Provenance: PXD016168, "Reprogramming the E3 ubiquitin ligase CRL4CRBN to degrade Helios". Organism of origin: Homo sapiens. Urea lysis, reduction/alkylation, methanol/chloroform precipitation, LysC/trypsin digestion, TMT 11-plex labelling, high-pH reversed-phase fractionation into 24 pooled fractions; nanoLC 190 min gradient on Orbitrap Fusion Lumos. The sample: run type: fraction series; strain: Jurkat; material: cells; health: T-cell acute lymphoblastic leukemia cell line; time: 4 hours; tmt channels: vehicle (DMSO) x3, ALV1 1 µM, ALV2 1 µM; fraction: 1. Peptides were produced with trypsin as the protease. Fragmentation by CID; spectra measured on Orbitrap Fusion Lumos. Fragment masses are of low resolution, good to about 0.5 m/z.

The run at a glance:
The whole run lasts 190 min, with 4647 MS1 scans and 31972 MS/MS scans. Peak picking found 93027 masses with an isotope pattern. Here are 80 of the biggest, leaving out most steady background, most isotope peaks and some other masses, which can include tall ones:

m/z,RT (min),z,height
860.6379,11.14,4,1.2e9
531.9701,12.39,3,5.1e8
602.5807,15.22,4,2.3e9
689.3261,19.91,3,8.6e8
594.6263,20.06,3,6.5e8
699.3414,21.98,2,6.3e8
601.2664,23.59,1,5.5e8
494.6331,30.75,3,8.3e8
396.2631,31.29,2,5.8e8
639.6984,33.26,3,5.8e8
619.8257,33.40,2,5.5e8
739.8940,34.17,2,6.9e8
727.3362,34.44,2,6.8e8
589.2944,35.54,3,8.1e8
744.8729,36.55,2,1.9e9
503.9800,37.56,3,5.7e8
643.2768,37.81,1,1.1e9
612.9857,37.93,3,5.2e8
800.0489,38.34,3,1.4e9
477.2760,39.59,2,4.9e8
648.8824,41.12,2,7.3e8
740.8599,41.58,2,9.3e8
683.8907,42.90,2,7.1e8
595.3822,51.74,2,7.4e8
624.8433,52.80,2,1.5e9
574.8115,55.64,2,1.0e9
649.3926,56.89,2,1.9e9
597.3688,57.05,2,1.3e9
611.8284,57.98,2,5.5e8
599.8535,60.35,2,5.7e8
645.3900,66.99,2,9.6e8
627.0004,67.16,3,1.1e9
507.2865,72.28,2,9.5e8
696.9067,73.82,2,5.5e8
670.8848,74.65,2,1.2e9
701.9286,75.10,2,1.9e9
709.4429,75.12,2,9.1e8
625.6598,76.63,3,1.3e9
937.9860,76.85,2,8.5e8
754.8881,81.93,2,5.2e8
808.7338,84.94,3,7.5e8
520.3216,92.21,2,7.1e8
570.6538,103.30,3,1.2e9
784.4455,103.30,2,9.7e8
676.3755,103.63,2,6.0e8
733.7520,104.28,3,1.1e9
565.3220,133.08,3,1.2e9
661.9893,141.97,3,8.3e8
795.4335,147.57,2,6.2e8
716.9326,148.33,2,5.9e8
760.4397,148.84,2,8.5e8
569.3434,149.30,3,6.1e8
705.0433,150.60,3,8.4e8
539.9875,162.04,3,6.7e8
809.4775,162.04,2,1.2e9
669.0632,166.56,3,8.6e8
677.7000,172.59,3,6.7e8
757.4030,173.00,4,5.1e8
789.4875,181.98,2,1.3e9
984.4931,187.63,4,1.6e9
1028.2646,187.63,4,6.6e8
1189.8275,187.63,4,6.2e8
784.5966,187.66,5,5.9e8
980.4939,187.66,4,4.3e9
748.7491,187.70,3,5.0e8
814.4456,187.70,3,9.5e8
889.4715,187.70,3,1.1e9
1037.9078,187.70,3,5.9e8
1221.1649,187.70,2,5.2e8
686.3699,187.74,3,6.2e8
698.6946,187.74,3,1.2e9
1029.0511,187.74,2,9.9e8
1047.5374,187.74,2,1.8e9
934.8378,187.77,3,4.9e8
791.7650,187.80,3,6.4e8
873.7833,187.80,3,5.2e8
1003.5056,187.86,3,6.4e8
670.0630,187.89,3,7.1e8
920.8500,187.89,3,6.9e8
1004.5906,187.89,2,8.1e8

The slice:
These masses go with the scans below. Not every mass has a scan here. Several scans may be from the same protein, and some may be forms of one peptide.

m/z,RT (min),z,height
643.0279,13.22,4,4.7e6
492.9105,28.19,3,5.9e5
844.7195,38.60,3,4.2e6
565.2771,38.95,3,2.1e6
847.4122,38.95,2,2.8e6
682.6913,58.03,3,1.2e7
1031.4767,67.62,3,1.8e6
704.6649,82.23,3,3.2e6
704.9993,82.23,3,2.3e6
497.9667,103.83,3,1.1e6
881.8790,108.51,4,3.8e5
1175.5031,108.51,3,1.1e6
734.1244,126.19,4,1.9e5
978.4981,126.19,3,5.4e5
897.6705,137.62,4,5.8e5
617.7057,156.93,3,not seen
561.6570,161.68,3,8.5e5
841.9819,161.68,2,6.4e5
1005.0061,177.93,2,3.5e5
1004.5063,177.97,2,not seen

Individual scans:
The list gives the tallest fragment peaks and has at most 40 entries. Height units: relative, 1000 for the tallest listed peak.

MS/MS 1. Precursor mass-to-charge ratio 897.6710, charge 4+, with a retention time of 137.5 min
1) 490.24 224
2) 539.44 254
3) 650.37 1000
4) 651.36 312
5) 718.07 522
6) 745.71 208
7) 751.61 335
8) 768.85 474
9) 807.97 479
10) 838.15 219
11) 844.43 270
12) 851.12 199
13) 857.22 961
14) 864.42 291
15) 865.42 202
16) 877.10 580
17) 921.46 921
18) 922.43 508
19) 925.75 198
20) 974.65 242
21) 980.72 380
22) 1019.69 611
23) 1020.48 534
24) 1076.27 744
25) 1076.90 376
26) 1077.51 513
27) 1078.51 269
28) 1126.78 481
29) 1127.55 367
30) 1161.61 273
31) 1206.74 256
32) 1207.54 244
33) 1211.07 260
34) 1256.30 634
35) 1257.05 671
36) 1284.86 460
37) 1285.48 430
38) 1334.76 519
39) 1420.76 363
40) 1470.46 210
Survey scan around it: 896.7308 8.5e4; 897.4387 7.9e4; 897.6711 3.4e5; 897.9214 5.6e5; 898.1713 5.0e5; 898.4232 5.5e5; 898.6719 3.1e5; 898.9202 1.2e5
Putative IDs:
1) (+229.16)-NDDSRPWLTC(+57.02)SC(+57.02)QGMLTC(+57.02)VGVGDVC(+57.02)NK(+229.16), 90%
From: KICSTOR complex protein ITFG2 (ITFG2, Q969R8)
Fragment matches:
| m/z | ion |
|---|---|
| 490.24 | y2+ |
| 650.37 | y3+ |
| 864.42 | y5+ |
| 921.46 | y6+ |
| 1020.48 | y7+ |
| 1077.51 | y8+ |
| 539.44 | y8++ |
| 1019.69 | b15++ |
| 1076.27 | b16++ |
| 1126.78 | b17++ |
| 1206.74 | b18++ |
| 1256.30 | b19++ |
| 1284.86 | b20++ |
| 925.75 | b13++ or y15-NH3++ |
| 651.36 | y3+ isotope |
| 865.42 | y5+ isotope |
| 922.43 | y6+ isotope |
| 1078.51 | y8+ isotope |

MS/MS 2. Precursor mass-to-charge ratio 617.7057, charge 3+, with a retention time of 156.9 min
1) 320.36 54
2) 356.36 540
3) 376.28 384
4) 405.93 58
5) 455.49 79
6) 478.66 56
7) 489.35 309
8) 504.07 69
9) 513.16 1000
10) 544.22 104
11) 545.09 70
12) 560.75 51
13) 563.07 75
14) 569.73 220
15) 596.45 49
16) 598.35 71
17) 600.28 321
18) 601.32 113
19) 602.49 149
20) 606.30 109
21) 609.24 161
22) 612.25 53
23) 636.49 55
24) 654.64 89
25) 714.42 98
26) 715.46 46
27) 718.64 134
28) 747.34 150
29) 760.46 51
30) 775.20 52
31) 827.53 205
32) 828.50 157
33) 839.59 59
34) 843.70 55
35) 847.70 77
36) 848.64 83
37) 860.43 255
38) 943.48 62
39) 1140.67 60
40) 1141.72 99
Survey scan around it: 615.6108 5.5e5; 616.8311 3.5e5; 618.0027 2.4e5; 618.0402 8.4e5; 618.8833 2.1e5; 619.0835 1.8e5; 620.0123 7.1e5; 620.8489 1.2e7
Putative IDs:
1) (+229.16)-IRPDVVDIVAQLQR, 99%
From: Molybdenum cofactor biosynthesis protein 1 (MOCS1, Q9NZB8)
Fragment matches:
| m/z | ion |
|---|---|
| 544.22 | y4+ |
| 714.42 | y6+ |
| 827.53 | y7+ |
| 1140.67 | y10+ |
| 596.45 | b3+ |
| 356.36 | b4++ |
| 455.49 | b6++ |
| 513.16 | b7++ |
| 569.73 | b8++ |
| 654.64 | b10++ |
| 718.64 | b11++ |
| 775.20 | b12++ |
| 598.35 | y5-NH3+ |
| 715.46 | y6+ isotope |

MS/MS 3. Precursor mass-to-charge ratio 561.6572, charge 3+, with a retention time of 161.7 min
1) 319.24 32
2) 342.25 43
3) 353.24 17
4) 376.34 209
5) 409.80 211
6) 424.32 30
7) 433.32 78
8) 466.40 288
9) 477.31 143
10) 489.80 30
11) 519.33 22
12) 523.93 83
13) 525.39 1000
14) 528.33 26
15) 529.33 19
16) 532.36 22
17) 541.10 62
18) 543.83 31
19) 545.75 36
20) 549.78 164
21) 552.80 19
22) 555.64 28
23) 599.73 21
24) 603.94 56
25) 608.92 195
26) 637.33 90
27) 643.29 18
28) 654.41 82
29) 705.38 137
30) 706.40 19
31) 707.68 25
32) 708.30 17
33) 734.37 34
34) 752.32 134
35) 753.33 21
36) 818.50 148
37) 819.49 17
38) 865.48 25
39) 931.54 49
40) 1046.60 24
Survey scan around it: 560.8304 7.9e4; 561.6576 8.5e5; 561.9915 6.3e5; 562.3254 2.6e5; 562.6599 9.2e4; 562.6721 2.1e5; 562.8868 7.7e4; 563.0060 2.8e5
Putative IDs:
1) (+229.16)-SFAGILLDC(+57.02)TK(+229.16), 99%
From: PWWP domain-containing protein 2B (PWWP2B, Q6NUJ5)
Fragment matches:
| m/z | ion |
|---|---|
| 376.34 | y1+ |
| 477.31 | y2+ |
| 637.33 | y3+ |
| 319.24 | y3++ |
| 752.32 | y4+ |
| 865.48 | y5+ |
| 433.32 | y5++ |
| 489.80 | y6++ |
| 705.38 | b5+ |
| 818.50 | b6+ |
| 409.80 | b6++ |
| 931.54 | b7+ |
| 466.40 | b7++ |
| 1046.60 | b8+ |
| 523.93 | b8++ |
| 603.94 | b9++ |
| 654.41 | b10++ |
| 734.37 | y4-H2O+ |
| 424.32 | y5-H2O++ |
| 555.64 | parent-H2O+++ |
| 706.40 | b5+ isotope |
| 753.33 | y4+ isotope |
| 819.49 | b6+ isotope |

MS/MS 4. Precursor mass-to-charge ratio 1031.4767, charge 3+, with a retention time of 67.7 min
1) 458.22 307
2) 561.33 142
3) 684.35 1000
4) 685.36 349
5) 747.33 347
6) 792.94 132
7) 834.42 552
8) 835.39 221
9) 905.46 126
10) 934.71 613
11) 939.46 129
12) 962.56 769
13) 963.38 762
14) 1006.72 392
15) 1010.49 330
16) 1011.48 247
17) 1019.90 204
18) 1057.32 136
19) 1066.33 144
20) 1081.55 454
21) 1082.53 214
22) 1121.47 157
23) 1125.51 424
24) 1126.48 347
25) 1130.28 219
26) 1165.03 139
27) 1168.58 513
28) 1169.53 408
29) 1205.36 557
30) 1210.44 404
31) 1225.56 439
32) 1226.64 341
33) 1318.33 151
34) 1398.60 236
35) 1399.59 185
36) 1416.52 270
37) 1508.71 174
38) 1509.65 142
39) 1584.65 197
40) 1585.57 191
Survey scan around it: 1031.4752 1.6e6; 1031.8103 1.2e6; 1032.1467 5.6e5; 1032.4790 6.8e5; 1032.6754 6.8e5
Putative IDs:
1) (+229.16)-EVPEPGTAASGPGEGEGSEYGASGEDALSR, 99%
From: Activating molecule in BECN1-regulated autophagy protein 1 (AMBRA1, Q9C0C7)
Fragment matches:
| m/z | ion |
|---|---|
| 561.33 | y5+ |
| 747.33 | y7+ |
| 834.42 | y8+ |
| 905.46 | y9+ |
| 962.56 | y10+ |
| 1125.51 | y11+ |
| 1398.60 | y14+ |
| 1584.65 | y16+ |
| 792.94 | y16++ |
| 934.71 | y19++ |
| 1006.72 | y21++ |
| 1205.36 | y26++ |
| 1318.33 | y28++ |
| 458.22 | b2+ |
| 684.35 | b4+ |
| 939.46 | b7+ |
| 1010.49 | b8+ |
| 1081.55 | b9+ |
| 1168.58 | b10+ |
| 1225.56 | b11+ |
| 1508.71 | b14+ |
| 1066.33 | b20++ |
| 1130.28 | b22++ |
| 1416.52 | b28++ |
| 1121.47 | b22-H2O++ or b22-NH3++ |
| 685.36 | b4+ isotope |
| 835.39 | y8+ isotope |
| 1011.48 | b8+ isotope |
| 1082.53 | b9+ isotope |
| 1126.48 | y11+ isotope |
| 1169.53 | b10+ isotope |
| 1226.64 | b11+ isotope |
| 1399.59 | y14+ isotope |
| 1509.65 | b14+ isotope |
| 1585.57 | y16+ isotope |

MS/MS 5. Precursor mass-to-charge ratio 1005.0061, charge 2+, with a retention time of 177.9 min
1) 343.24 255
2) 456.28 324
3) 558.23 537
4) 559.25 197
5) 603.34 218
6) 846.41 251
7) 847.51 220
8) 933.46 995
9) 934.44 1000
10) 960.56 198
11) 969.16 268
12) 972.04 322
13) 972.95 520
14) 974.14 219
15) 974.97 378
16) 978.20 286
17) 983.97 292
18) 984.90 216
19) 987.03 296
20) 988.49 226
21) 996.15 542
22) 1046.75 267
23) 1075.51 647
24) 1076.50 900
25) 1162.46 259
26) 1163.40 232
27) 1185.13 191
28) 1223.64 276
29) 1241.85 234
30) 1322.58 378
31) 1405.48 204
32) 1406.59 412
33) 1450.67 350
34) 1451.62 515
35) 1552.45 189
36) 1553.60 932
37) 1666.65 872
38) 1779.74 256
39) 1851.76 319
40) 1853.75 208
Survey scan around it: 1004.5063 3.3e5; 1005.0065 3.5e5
Putative IDs:
1) (+229.16)-LIFNENDFVEGYYR selected as M+1, 40%
2) (+229.16)-LIFN(+0.98)ENDFVEGYYR, 30%
3) (+229.16)-LIFNEN(+0.98)DFVEGYYR, 25%
The 1 Da shift has two readings: isotope or deamidation.
From: Chondroitin sulfate N-acetylgalactosaminyltransferase 2 (CSGALNACT2, Q8N6G5)
Fragment matches, taking the likeliest candidate:
| m/z | ion |
|---|---|
| 558.23 | y4+ |
| 933.46 | y7+ |
| 1162.46 | y9+ |
| 1405.48 | y11+ |
| 1552.45 | y12+ |
| 343.24 | b1+ |
| 456.28 | b2+ |
| 603.34 | b3+ |
| 846.41 | b5+ |
| 960.56 | b6+ |
| 1075.51 | b7+ |
| 1450.67 | b10+ |
| 559.25 | y4+ isotope |
| 1163.40 | y9+ isotope |

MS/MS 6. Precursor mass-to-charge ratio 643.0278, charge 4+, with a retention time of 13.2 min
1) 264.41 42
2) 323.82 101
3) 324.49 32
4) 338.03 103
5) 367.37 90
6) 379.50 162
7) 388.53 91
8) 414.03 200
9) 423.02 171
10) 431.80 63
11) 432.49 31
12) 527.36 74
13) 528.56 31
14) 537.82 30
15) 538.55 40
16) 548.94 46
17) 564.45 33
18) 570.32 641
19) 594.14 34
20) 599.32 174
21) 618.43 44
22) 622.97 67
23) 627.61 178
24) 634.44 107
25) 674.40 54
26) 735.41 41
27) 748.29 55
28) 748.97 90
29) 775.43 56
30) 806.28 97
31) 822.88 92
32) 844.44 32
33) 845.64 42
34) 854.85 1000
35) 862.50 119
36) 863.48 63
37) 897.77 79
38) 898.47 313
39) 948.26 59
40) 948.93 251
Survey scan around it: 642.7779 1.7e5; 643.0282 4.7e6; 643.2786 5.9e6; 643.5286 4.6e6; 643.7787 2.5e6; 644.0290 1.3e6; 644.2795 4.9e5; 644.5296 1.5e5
Putative IDs:
1) (+229.16)-HC(+57.02)FTSPDYQQQC(+57.02)HEM(+15.99)AER, 99%
From: Splicing regulator SDE2 (SDE2, Q6IQ49)
Fragment matches:
| m/z | ion |
|---|---|
| 748.29 | y11++ |
| 806.28 | y12++ |
| 854.85 | y13++ |
| 570.32 | y13+++ |
| 599.32 | y14+++ |
| 367.37 | b1+ |
| 527.36 | b2+ |
| 264.41 | b2++ |
| 674.40 | b3+ |
| 338.03 | b3++ |
| 775.43 | b4+ |
| 388.53 | b4++ |
| 862.50 | b5+ |
| 431.80 | b5++ |
| 844.44 | b5-H2O+ |
| 863.48 | b5+ isotope |

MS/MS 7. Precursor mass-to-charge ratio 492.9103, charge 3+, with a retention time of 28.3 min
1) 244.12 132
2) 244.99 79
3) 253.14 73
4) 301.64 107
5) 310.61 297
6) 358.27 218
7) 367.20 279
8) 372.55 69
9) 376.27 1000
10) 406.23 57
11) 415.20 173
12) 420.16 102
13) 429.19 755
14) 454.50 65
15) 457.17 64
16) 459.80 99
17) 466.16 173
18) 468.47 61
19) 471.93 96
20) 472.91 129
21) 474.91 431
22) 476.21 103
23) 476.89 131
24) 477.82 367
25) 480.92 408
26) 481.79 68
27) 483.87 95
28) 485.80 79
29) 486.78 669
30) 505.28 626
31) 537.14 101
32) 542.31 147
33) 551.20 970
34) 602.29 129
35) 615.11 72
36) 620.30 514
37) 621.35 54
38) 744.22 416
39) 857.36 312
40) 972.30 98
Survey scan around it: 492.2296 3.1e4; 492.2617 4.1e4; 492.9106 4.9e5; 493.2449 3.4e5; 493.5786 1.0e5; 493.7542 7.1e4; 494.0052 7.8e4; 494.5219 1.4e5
Putative IDs:
1) DQHSFELDEK(+229.16), 99%
From: Atlastin-3 (ATL3, Q6DD88)
Fragment matches:
| m/z | ion |
|---|---|
| 376.27 | y1+ |
| 505.28 | y2+ |
| 253.14 | y2++ |
| 620.30 | y3+ |
| 310.61 | y3++ |
| 367.20 | y4++ |
| 454.50 | y9+++ |
| 244.12 | b2+ |
| 615.11 | b5+ |
| 744.22 | b6+ |
| 372.55 | b6++ |
| 857.36 | b7+ |
| 429.19 | b7++ |
| 972.30 | b8+ |
| 486.78 | b8++ |
| 551.20 | b9++ |
| 358.27 | y1-H2O+ |
| 602.29 | y3-H2O+ |
| 420.16 | b7-H2O++ |
| 477.82 | b8-H2O++ |
| 542.31 | b9-H2O++ |
| 621.35 | y3+ isotope |

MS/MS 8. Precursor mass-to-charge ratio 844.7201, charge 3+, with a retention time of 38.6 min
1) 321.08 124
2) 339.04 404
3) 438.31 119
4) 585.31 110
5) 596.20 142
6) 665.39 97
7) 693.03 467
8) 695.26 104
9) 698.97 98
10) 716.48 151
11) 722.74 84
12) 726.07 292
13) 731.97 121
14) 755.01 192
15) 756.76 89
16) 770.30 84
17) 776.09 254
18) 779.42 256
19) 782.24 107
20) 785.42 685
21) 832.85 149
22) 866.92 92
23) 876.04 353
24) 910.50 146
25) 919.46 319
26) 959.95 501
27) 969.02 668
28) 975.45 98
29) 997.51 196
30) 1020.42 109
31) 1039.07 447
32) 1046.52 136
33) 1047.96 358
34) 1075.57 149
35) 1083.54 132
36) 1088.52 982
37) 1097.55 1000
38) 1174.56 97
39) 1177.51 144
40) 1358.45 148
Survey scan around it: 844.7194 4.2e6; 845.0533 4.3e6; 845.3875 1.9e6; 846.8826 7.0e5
Putative IDs:
1) (+229.16)-AGQVMC(+57.02)VAQGSGHTHSVGTVC(+57.02)C(+57.02), 99%
From: Transducin beta-like protein 3 (TBL3, Q12788)
Fragment matches:
| m/z | ion |
|---|---|
| 339.04 | y2+ |
| 438.31 | y3+ |
| 596.20 | y5+ |
| 695.26 | y6+ |
| 782.24 | y7+ |
| 1020.42 | y9+ |
| 1358.45 | y13+ |
| 779.42 | y15++ |
| 585.31 | b4+ |
| 716.48 | b5+ |
| 975.45 | b7+ |
| 1046.52 | b8+ |
| 1174.56 | b9+ |
| 756.76 | b13++ |
| 876.04 | b15++ |
| 969.02 | b17++ |
| 997.51 | b18++ |
| 665.39 | b18+++ |
| 1047.96 | b19++ |
| 1097.55 | b20++ |
| 1177.51 | b21++ |
| 785.42 | b21+++ |
| 321.08 | y2-H2O+ |
| 770.30 | y15-H2O++ |
| 866.92 | b15-H2O++ |
| 910.50 | b16-H2O++ |
| 959.95 | b17-H2O++ |
| 1039.07 | b19-H2O++ |
| 919.46 | y8+ or b16++ |

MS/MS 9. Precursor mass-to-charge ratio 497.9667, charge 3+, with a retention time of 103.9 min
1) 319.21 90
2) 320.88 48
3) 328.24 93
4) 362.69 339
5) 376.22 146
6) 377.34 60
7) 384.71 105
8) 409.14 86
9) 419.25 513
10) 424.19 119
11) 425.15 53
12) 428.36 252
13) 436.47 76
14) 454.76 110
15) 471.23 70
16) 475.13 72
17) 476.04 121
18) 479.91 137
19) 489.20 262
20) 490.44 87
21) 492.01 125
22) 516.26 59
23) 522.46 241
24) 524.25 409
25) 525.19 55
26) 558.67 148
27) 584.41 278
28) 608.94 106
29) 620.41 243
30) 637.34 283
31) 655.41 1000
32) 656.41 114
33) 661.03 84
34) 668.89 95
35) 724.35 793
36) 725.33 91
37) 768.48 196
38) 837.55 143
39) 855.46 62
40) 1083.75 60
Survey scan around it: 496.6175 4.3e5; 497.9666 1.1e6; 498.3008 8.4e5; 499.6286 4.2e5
Putative IDs:
1) (+229.16)-ALGLAISLDRPH, 99%
From: Transducin beta-like protein 3 (TBL3, Q12788)
Fragment matches:
| m/z | ion |
|---|---|
| 409.14 | y3+ |
| 524.25 | y4+ |
| 637.34 | y5+ |
| 319.21 | y5++ |
| 724.35 | y6+ |
| 362.69 | y6++ |
| 419.25 | y7++ |
| 454.76 | y8++ |
| 471.23 | b3+ |
| 584.41 | b4+ |
| 655.41 | b5+ |
| 328.24 | b5++ |
| 768.48 | b6+ |
| 384.71 | b6++ |
| 855.46 | b7+ |
| 428.36 | b7++ |
| 1083.75 | b9+ |
| 620.41 | b10++ |
| 668.89 | b11++ |
| 476.04 | b8-H2O++ |
| 837.55 | y7+ or b7-H2O+ |
| 492.01 | parent-H2O+++ |
| 525.19 | y4+ isotope |
| 656.41 | b5+ isotope |
| 725.33 | y6+ isotope |

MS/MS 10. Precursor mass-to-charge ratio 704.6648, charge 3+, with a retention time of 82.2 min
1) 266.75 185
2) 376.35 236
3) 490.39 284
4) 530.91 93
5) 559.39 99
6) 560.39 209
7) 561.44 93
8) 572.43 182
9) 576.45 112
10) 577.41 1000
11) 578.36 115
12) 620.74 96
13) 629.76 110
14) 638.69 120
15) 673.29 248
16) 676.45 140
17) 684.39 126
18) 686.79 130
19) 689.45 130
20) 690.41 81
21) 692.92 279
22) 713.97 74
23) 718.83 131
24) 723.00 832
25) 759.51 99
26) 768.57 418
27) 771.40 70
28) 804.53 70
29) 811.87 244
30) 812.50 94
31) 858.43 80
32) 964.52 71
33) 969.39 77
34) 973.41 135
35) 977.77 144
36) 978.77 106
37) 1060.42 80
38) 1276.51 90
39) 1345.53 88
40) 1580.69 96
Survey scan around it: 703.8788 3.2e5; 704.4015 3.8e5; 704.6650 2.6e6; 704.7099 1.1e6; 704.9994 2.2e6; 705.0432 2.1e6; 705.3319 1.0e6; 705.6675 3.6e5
Putative IDs:
1) (+229.16)-FFC(+57.02)SSDSTDC(+57.02)VSNK(+229.16), 99%
From: Exonuclease 1 (EXO1, Q9UQ84)
Fragment matches:
| m/z | ion |
|---|---|
| 376.35 | y1+ |
| 490.39 | y2+ |
| 577.41 | y3+ |
| 676.45 | y4+ |
| 684.39 | b3+ |
| 771.40 | b4+ |
| 858.43 | b5+ |
| 973.41 | b6+ |
| 1060.42 | b7+ |
| 530.91 | b7++ |
| 1276.51 | b9+ |
| 638.69 | b9++ |
| 718.83 | b10++ |
| 768.57 | b11++ |
| 811.87 | b12++ |
| 559.39 | y3-H2O+ |
| 560.39 | y3-NH3+ |
| 572.43 | b8-H2O++ |
| 629.76 | b9-H2O++ |
| 759.51 | b11-H2O++ |
| 561.44 | y3-NH3+ isotope |
| 578.36 | y3+ isotope |

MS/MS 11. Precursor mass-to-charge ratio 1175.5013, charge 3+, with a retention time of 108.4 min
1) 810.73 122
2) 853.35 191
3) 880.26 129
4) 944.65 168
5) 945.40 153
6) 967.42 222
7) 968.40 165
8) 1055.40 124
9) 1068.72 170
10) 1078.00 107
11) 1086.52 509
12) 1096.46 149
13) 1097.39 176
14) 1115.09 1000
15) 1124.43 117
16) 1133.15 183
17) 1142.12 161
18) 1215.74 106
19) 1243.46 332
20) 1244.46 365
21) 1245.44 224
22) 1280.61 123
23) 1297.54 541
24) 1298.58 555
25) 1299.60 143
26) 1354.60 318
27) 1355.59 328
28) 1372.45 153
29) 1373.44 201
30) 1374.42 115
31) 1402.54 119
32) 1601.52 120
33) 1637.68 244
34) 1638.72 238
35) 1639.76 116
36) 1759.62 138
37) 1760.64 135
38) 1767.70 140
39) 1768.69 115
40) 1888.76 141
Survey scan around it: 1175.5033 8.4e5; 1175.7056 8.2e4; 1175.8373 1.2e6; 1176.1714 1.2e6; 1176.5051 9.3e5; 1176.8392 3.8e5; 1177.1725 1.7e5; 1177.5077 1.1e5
Putative IDs:
1) (+229.16)-SSTSSSSSDNQGPSVEGTDLEFEDFEDNGDR, 90%
From: Activating molecule in BECN1-regulated autophagy protein 1 (AMBRA1, Q9C0C7)
Fragment matches:
| m/z | ion |
|---|---|
| 967.42 | y8+ |
| 1096.46 | y9+ |
| 1243.46 | y10+ |
| 1372.45 | y11+ |
| 880.26 | y15++ |
| 944.65 | y16++ |
| 853.35 | b7+ |
| 1055.40 | b9+ |
| 1297.54 | b11+ |
| 1354.60 | b12+ |
| 1637.68 | b15+ |
| 1280.61 | b11-NH3+ |
| 968.40 | y8+ isotope |
| 1298.58 | b11+ isotope |
| 1638.72 | b15+ isotope |

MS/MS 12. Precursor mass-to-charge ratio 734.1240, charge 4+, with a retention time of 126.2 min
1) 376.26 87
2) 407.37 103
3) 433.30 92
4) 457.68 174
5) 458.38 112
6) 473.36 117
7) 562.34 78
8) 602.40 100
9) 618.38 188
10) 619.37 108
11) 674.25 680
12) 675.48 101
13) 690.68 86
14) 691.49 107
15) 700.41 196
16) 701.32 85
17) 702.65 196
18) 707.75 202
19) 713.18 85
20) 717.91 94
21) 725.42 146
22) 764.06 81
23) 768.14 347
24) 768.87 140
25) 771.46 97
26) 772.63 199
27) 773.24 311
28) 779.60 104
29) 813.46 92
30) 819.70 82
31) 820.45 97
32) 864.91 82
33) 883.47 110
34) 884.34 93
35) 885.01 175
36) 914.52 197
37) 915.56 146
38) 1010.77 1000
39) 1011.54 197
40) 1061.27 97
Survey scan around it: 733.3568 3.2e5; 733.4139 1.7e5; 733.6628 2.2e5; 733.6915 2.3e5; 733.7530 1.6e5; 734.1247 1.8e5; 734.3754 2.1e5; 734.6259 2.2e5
Putative IDs:
1) (+229.16)-DNIQLTPEAEEDIFNK(+229.16)PEC(+57.02)GR, 90%
From: Exonuclease 1 (EXO1, Q9UQ84)
Fragment matches:
| m/z | ion |
|---|---|
| 618.38 | y5+ |
| 1010.77 | y15++ |
| 674.25 | y15+++ |
| 1061.27 | y16++ |
| 700.41 | b4+ |
| 813.46 | b5+ |
| 914.52 | b6+ |
| 701.32 | b4+ isotope |
| 915.56 | b6+ isotope |

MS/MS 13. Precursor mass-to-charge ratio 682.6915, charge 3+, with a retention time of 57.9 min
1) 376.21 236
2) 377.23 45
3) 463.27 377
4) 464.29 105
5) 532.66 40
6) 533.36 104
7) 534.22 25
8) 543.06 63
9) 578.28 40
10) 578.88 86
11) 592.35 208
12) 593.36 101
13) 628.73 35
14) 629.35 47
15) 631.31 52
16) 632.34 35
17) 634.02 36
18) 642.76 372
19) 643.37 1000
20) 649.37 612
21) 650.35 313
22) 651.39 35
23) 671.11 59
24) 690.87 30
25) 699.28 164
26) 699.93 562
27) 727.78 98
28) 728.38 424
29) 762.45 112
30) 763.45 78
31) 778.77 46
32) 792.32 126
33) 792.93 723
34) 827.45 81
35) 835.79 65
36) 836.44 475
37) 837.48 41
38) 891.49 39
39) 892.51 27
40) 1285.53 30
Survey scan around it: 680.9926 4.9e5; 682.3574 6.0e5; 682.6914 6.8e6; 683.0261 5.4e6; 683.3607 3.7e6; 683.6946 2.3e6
Putative IDs:
1) (+229.16)-HILEDSC(+57.02)AELGESK(+229.16), 99%
From: Splicing regulator SDE2 (SDE2, Q6IQ49)
Fragment matches:
| m/z | ion |
|---|---|
| 376.21 | y1+ |
| 463.27 | y2+ |
| 592.35 | y3+ |
| 649.37 | y4+ |
| 762.45 | y5+ |
| 891.49 | y6+ |
| 837.48 | b5+ |
| 578.28 | b8++ |
| 642.76 | b9++ |
| 699.28 | b10++ |
| 792.32 | b12++ |
| 835.79 | b13++ |
| 631.31 | y4-H2O+ |
| 634.02 | b9-H2O++ |
| 727.78 | b11++ or y11++ |
| 377.23 | y1+ isotope |
| 464.29 | y2+ isotope |
| 650.35 | y4+ isotope |
| 892.51 | y6+ isotope |

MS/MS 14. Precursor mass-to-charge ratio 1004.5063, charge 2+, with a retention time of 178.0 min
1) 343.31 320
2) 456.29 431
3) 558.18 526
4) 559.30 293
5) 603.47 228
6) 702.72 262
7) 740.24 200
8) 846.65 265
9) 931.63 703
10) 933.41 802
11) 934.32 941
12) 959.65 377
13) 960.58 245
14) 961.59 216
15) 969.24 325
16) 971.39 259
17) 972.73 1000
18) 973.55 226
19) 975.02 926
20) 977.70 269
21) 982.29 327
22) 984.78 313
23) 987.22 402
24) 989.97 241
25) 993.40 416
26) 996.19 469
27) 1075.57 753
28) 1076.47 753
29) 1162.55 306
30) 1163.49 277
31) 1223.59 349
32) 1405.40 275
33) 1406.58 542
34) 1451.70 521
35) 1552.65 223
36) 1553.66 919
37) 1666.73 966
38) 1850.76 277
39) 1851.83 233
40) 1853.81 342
Putative IDs:
1) (+229.16)-LIFNENDFVEGYYR, 99%
From: Chondroitin sulfate N-acetylgalactosaminyltransferase 2 (CSGALNACT2, Q8N6G5)
Fragment matches:
| m/z | ion |
|---|---|
| 558.18 | y4+ |
| 933.41 | y7+ |
| 1162.55 | y9+ |
| 1405.40 | y11+ |
| 1552.65 | y12+ |
| 343.31 | b1+ |
| 456.29 | b2+ |
| 603.47 | b3+ |
| 846.65 | b5+ |
| 1075.57 | b7+ |
| 1163.49 | y9+ isotope |

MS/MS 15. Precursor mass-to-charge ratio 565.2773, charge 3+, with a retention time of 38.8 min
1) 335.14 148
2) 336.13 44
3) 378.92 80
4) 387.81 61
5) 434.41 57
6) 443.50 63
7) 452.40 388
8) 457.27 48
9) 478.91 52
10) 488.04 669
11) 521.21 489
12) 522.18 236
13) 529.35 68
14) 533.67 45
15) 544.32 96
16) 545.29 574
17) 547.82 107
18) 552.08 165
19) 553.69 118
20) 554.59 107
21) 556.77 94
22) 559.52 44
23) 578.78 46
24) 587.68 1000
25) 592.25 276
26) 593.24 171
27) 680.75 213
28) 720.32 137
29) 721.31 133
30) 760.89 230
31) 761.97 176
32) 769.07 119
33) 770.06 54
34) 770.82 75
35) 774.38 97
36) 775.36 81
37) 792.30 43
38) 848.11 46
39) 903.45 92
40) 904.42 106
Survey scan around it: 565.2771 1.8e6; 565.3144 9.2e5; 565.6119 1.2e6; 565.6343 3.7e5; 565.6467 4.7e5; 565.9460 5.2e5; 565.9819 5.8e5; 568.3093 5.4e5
Putative IDs:
1) (+229.16)-QVSTEEAQAWC(+57.02)R, 99%
From: Ras-related protein Rab-9A (RAB9A, P51151)
Fragment matches:
| m/z | ion |
|---|---|
| 335.14 | y2+ |
| 521.21 | y3+ |
| 592.25 | y4+ |
| 720.32 | y5+ |
| 457.27 | b2+ |
| 544.32 | b3+ |
| 774.38 | b5+ |
| 903.45 | b6+ |
| 452.40 | b6++ |
| 488.04 | b7++ |
| 552.08 | b8++ |
| 587.68 | b9++ |
| 680.75 | b10++ |
| 478.91 | b7-H2O++ |

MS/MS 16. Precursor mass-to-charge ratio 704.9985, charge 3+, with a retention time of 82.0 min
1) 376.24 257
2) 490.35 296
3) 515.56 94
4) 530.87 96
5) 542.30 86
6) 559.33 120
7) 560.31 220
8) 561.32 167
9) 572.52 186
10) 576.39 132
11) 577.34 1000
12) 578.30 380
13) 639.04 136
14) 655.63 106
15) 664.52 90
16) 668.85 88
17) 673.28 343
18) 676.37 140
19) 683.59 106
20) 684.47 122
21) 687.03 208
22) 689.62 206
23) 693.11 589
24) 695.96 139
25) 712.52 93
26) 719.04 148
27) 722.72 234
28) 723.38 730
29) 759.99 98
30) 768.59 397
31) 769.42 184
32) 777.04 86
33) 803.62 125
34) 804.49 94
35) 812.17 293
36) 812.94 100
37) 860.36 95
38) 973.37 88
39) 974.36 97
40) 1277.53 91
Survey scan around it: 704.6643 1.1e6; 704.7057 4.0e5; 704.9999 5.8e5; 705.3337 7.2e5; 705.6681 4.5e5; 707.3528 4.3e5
Putative IDs:
1) (+229.16)-FFC(+57.02)SSDSTDC(+57.02)VSNK(+229.16) selected as M+1, 90%
From: Exonuclease 1 (EXO1, Q9UQ84)
Fragment matches:
| m/z | ion |
|---|---|
| 376.24 | y1+ |
| 490.35 | y2+ |
| 577.34 | y3+ |
| 676.37 | y4+ |
| 684.47 | b3+ |
| 973.37 | b6+ |
| 530.87 | b7++ |
| 639.04 | b9++ |
| 719.04 | b10++ |
| 768.59 | b11++ |
| 812.17 | b12++ |
| 559.33 | y3-H2O+ |
| 560.31 | y3-NH3+ |
| 578.30 | y3+ isotope |

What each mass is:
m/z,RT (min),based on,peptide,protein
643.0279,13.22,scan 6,(+229.16)-HC(+57.02)FTSPDYQQQC(+57.02)HEM(+15.99)AER,SDE2
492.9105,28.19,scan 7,DQHSFELDEK(+229.16),ATL3
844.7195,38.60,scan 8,(+229.16)-AGQVMC(+57.02)VAQGSGHTHSVGTVC(+57.02)C(+57.02),TBL3
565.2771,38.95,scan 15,(+229.16)-QVSTEEAQAWC(+57.02)R,RAB9A
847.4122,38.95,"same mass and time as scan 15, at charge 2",(+229.16)-QVSTEEAQAWC(+57.02)R,RAB9A
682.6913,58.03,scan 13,(+229.16)-HILEDSC(+57.02)AELGESK(+229.16),SDE2
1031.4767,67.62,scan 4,(+229.16)-EVPEPGTAASGPGEGEGSEYGASGEDALSR,AMBRA1
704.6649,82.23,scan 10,(+229.16)-FFC(+57.02)SSDSTDC(+57.02)VSNK(+229.16),EXO1
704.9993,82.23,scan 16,(+229.16)-FFC(+57.02)SSDSTDC(+57.02)VSNK(+229.16) selected as M+1,EXO1
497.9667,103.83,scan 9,(+229.16)-ALGLAISLDRPH,TBL3
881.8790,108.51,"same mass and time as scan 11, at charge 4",(+229.16)-SSTSSSSSDNQGPSVEGTDLEFEDFEDNGDR,AMBRA1
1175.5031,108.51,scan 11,(+229.16)-SSTSSSSSDNQGPSVEGTDLEFEDFEDNGDR,AMBRA1
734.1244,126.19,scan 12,(+229.16)-DNIQLTPEAEEDIFNK(+229.16)PEC(+57.02)GR,EXO1
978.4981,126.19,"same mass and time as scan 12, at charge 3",(+229.16)-DNIQLTPEAEEDIFNK(+229.16)PEC(+57.02)GR,EXO1
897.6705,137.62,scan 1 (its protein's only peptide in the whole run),(+229.16)-NDDSRPWLTC(+57.02)SC(+57.02)QGMLTC(+57.02)VGVGDVC(+57.02)NK(+229.16),ITFG2 (rests on one peptide)
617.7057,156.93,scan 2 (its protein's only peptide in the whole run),(+229.16)-IRPDVVDIVAQLQR,MOCS1 (rests on one peptide)
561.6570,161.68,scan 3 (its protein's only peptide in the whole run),(+229.16)-SFAGILLDC(+57.02)TK(+229.16),PWWP2B (rests on one peptide)
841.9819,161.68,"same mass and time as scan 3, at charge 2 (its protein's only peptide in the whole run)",(+229.16)-SFAGILLDC(+57.02)TK(+229.16),PWWP2B (rests on one peptide)
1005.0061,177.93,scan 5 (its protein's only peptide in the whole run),(+229.16)-LIFNENDFVEGYYR selected as M+1 (uncertain),CSGALNACT2 (rests on one peptide)
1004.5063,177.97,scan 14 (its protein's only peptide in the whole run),(+229.16)-LIFNENDFVEGYYR,CSGALNACT2 (rests on one peptide)

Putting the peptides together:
- Scans 4 and 11: 2 peptides of Activating molecule in BECN1-regulated autophagy protein 1 (AMBRA1, Q9C0C7). These scans cover residues 755-785 and 1121-1150 of its 1298 residues.
- Scans 6 and 13: 2 peptides of Splicing regulator SDE2 (SDE2, Q6IQ49). These scans cover residues 149-166 and 292-305 of its 451 residues.
- Scans 8 and 9: 2 peptides of Transducin beta-like protein 3 (TBL3, Q12788). These scans cover residues 408-429 and 669-680 of its 808 residues.
- Scans 10, 12 and 16: 2 peptides of Exonuclease 1 (EXO1, Q9UQ84). These scans cover residues 506-519 and 819-839 of its 846 residues.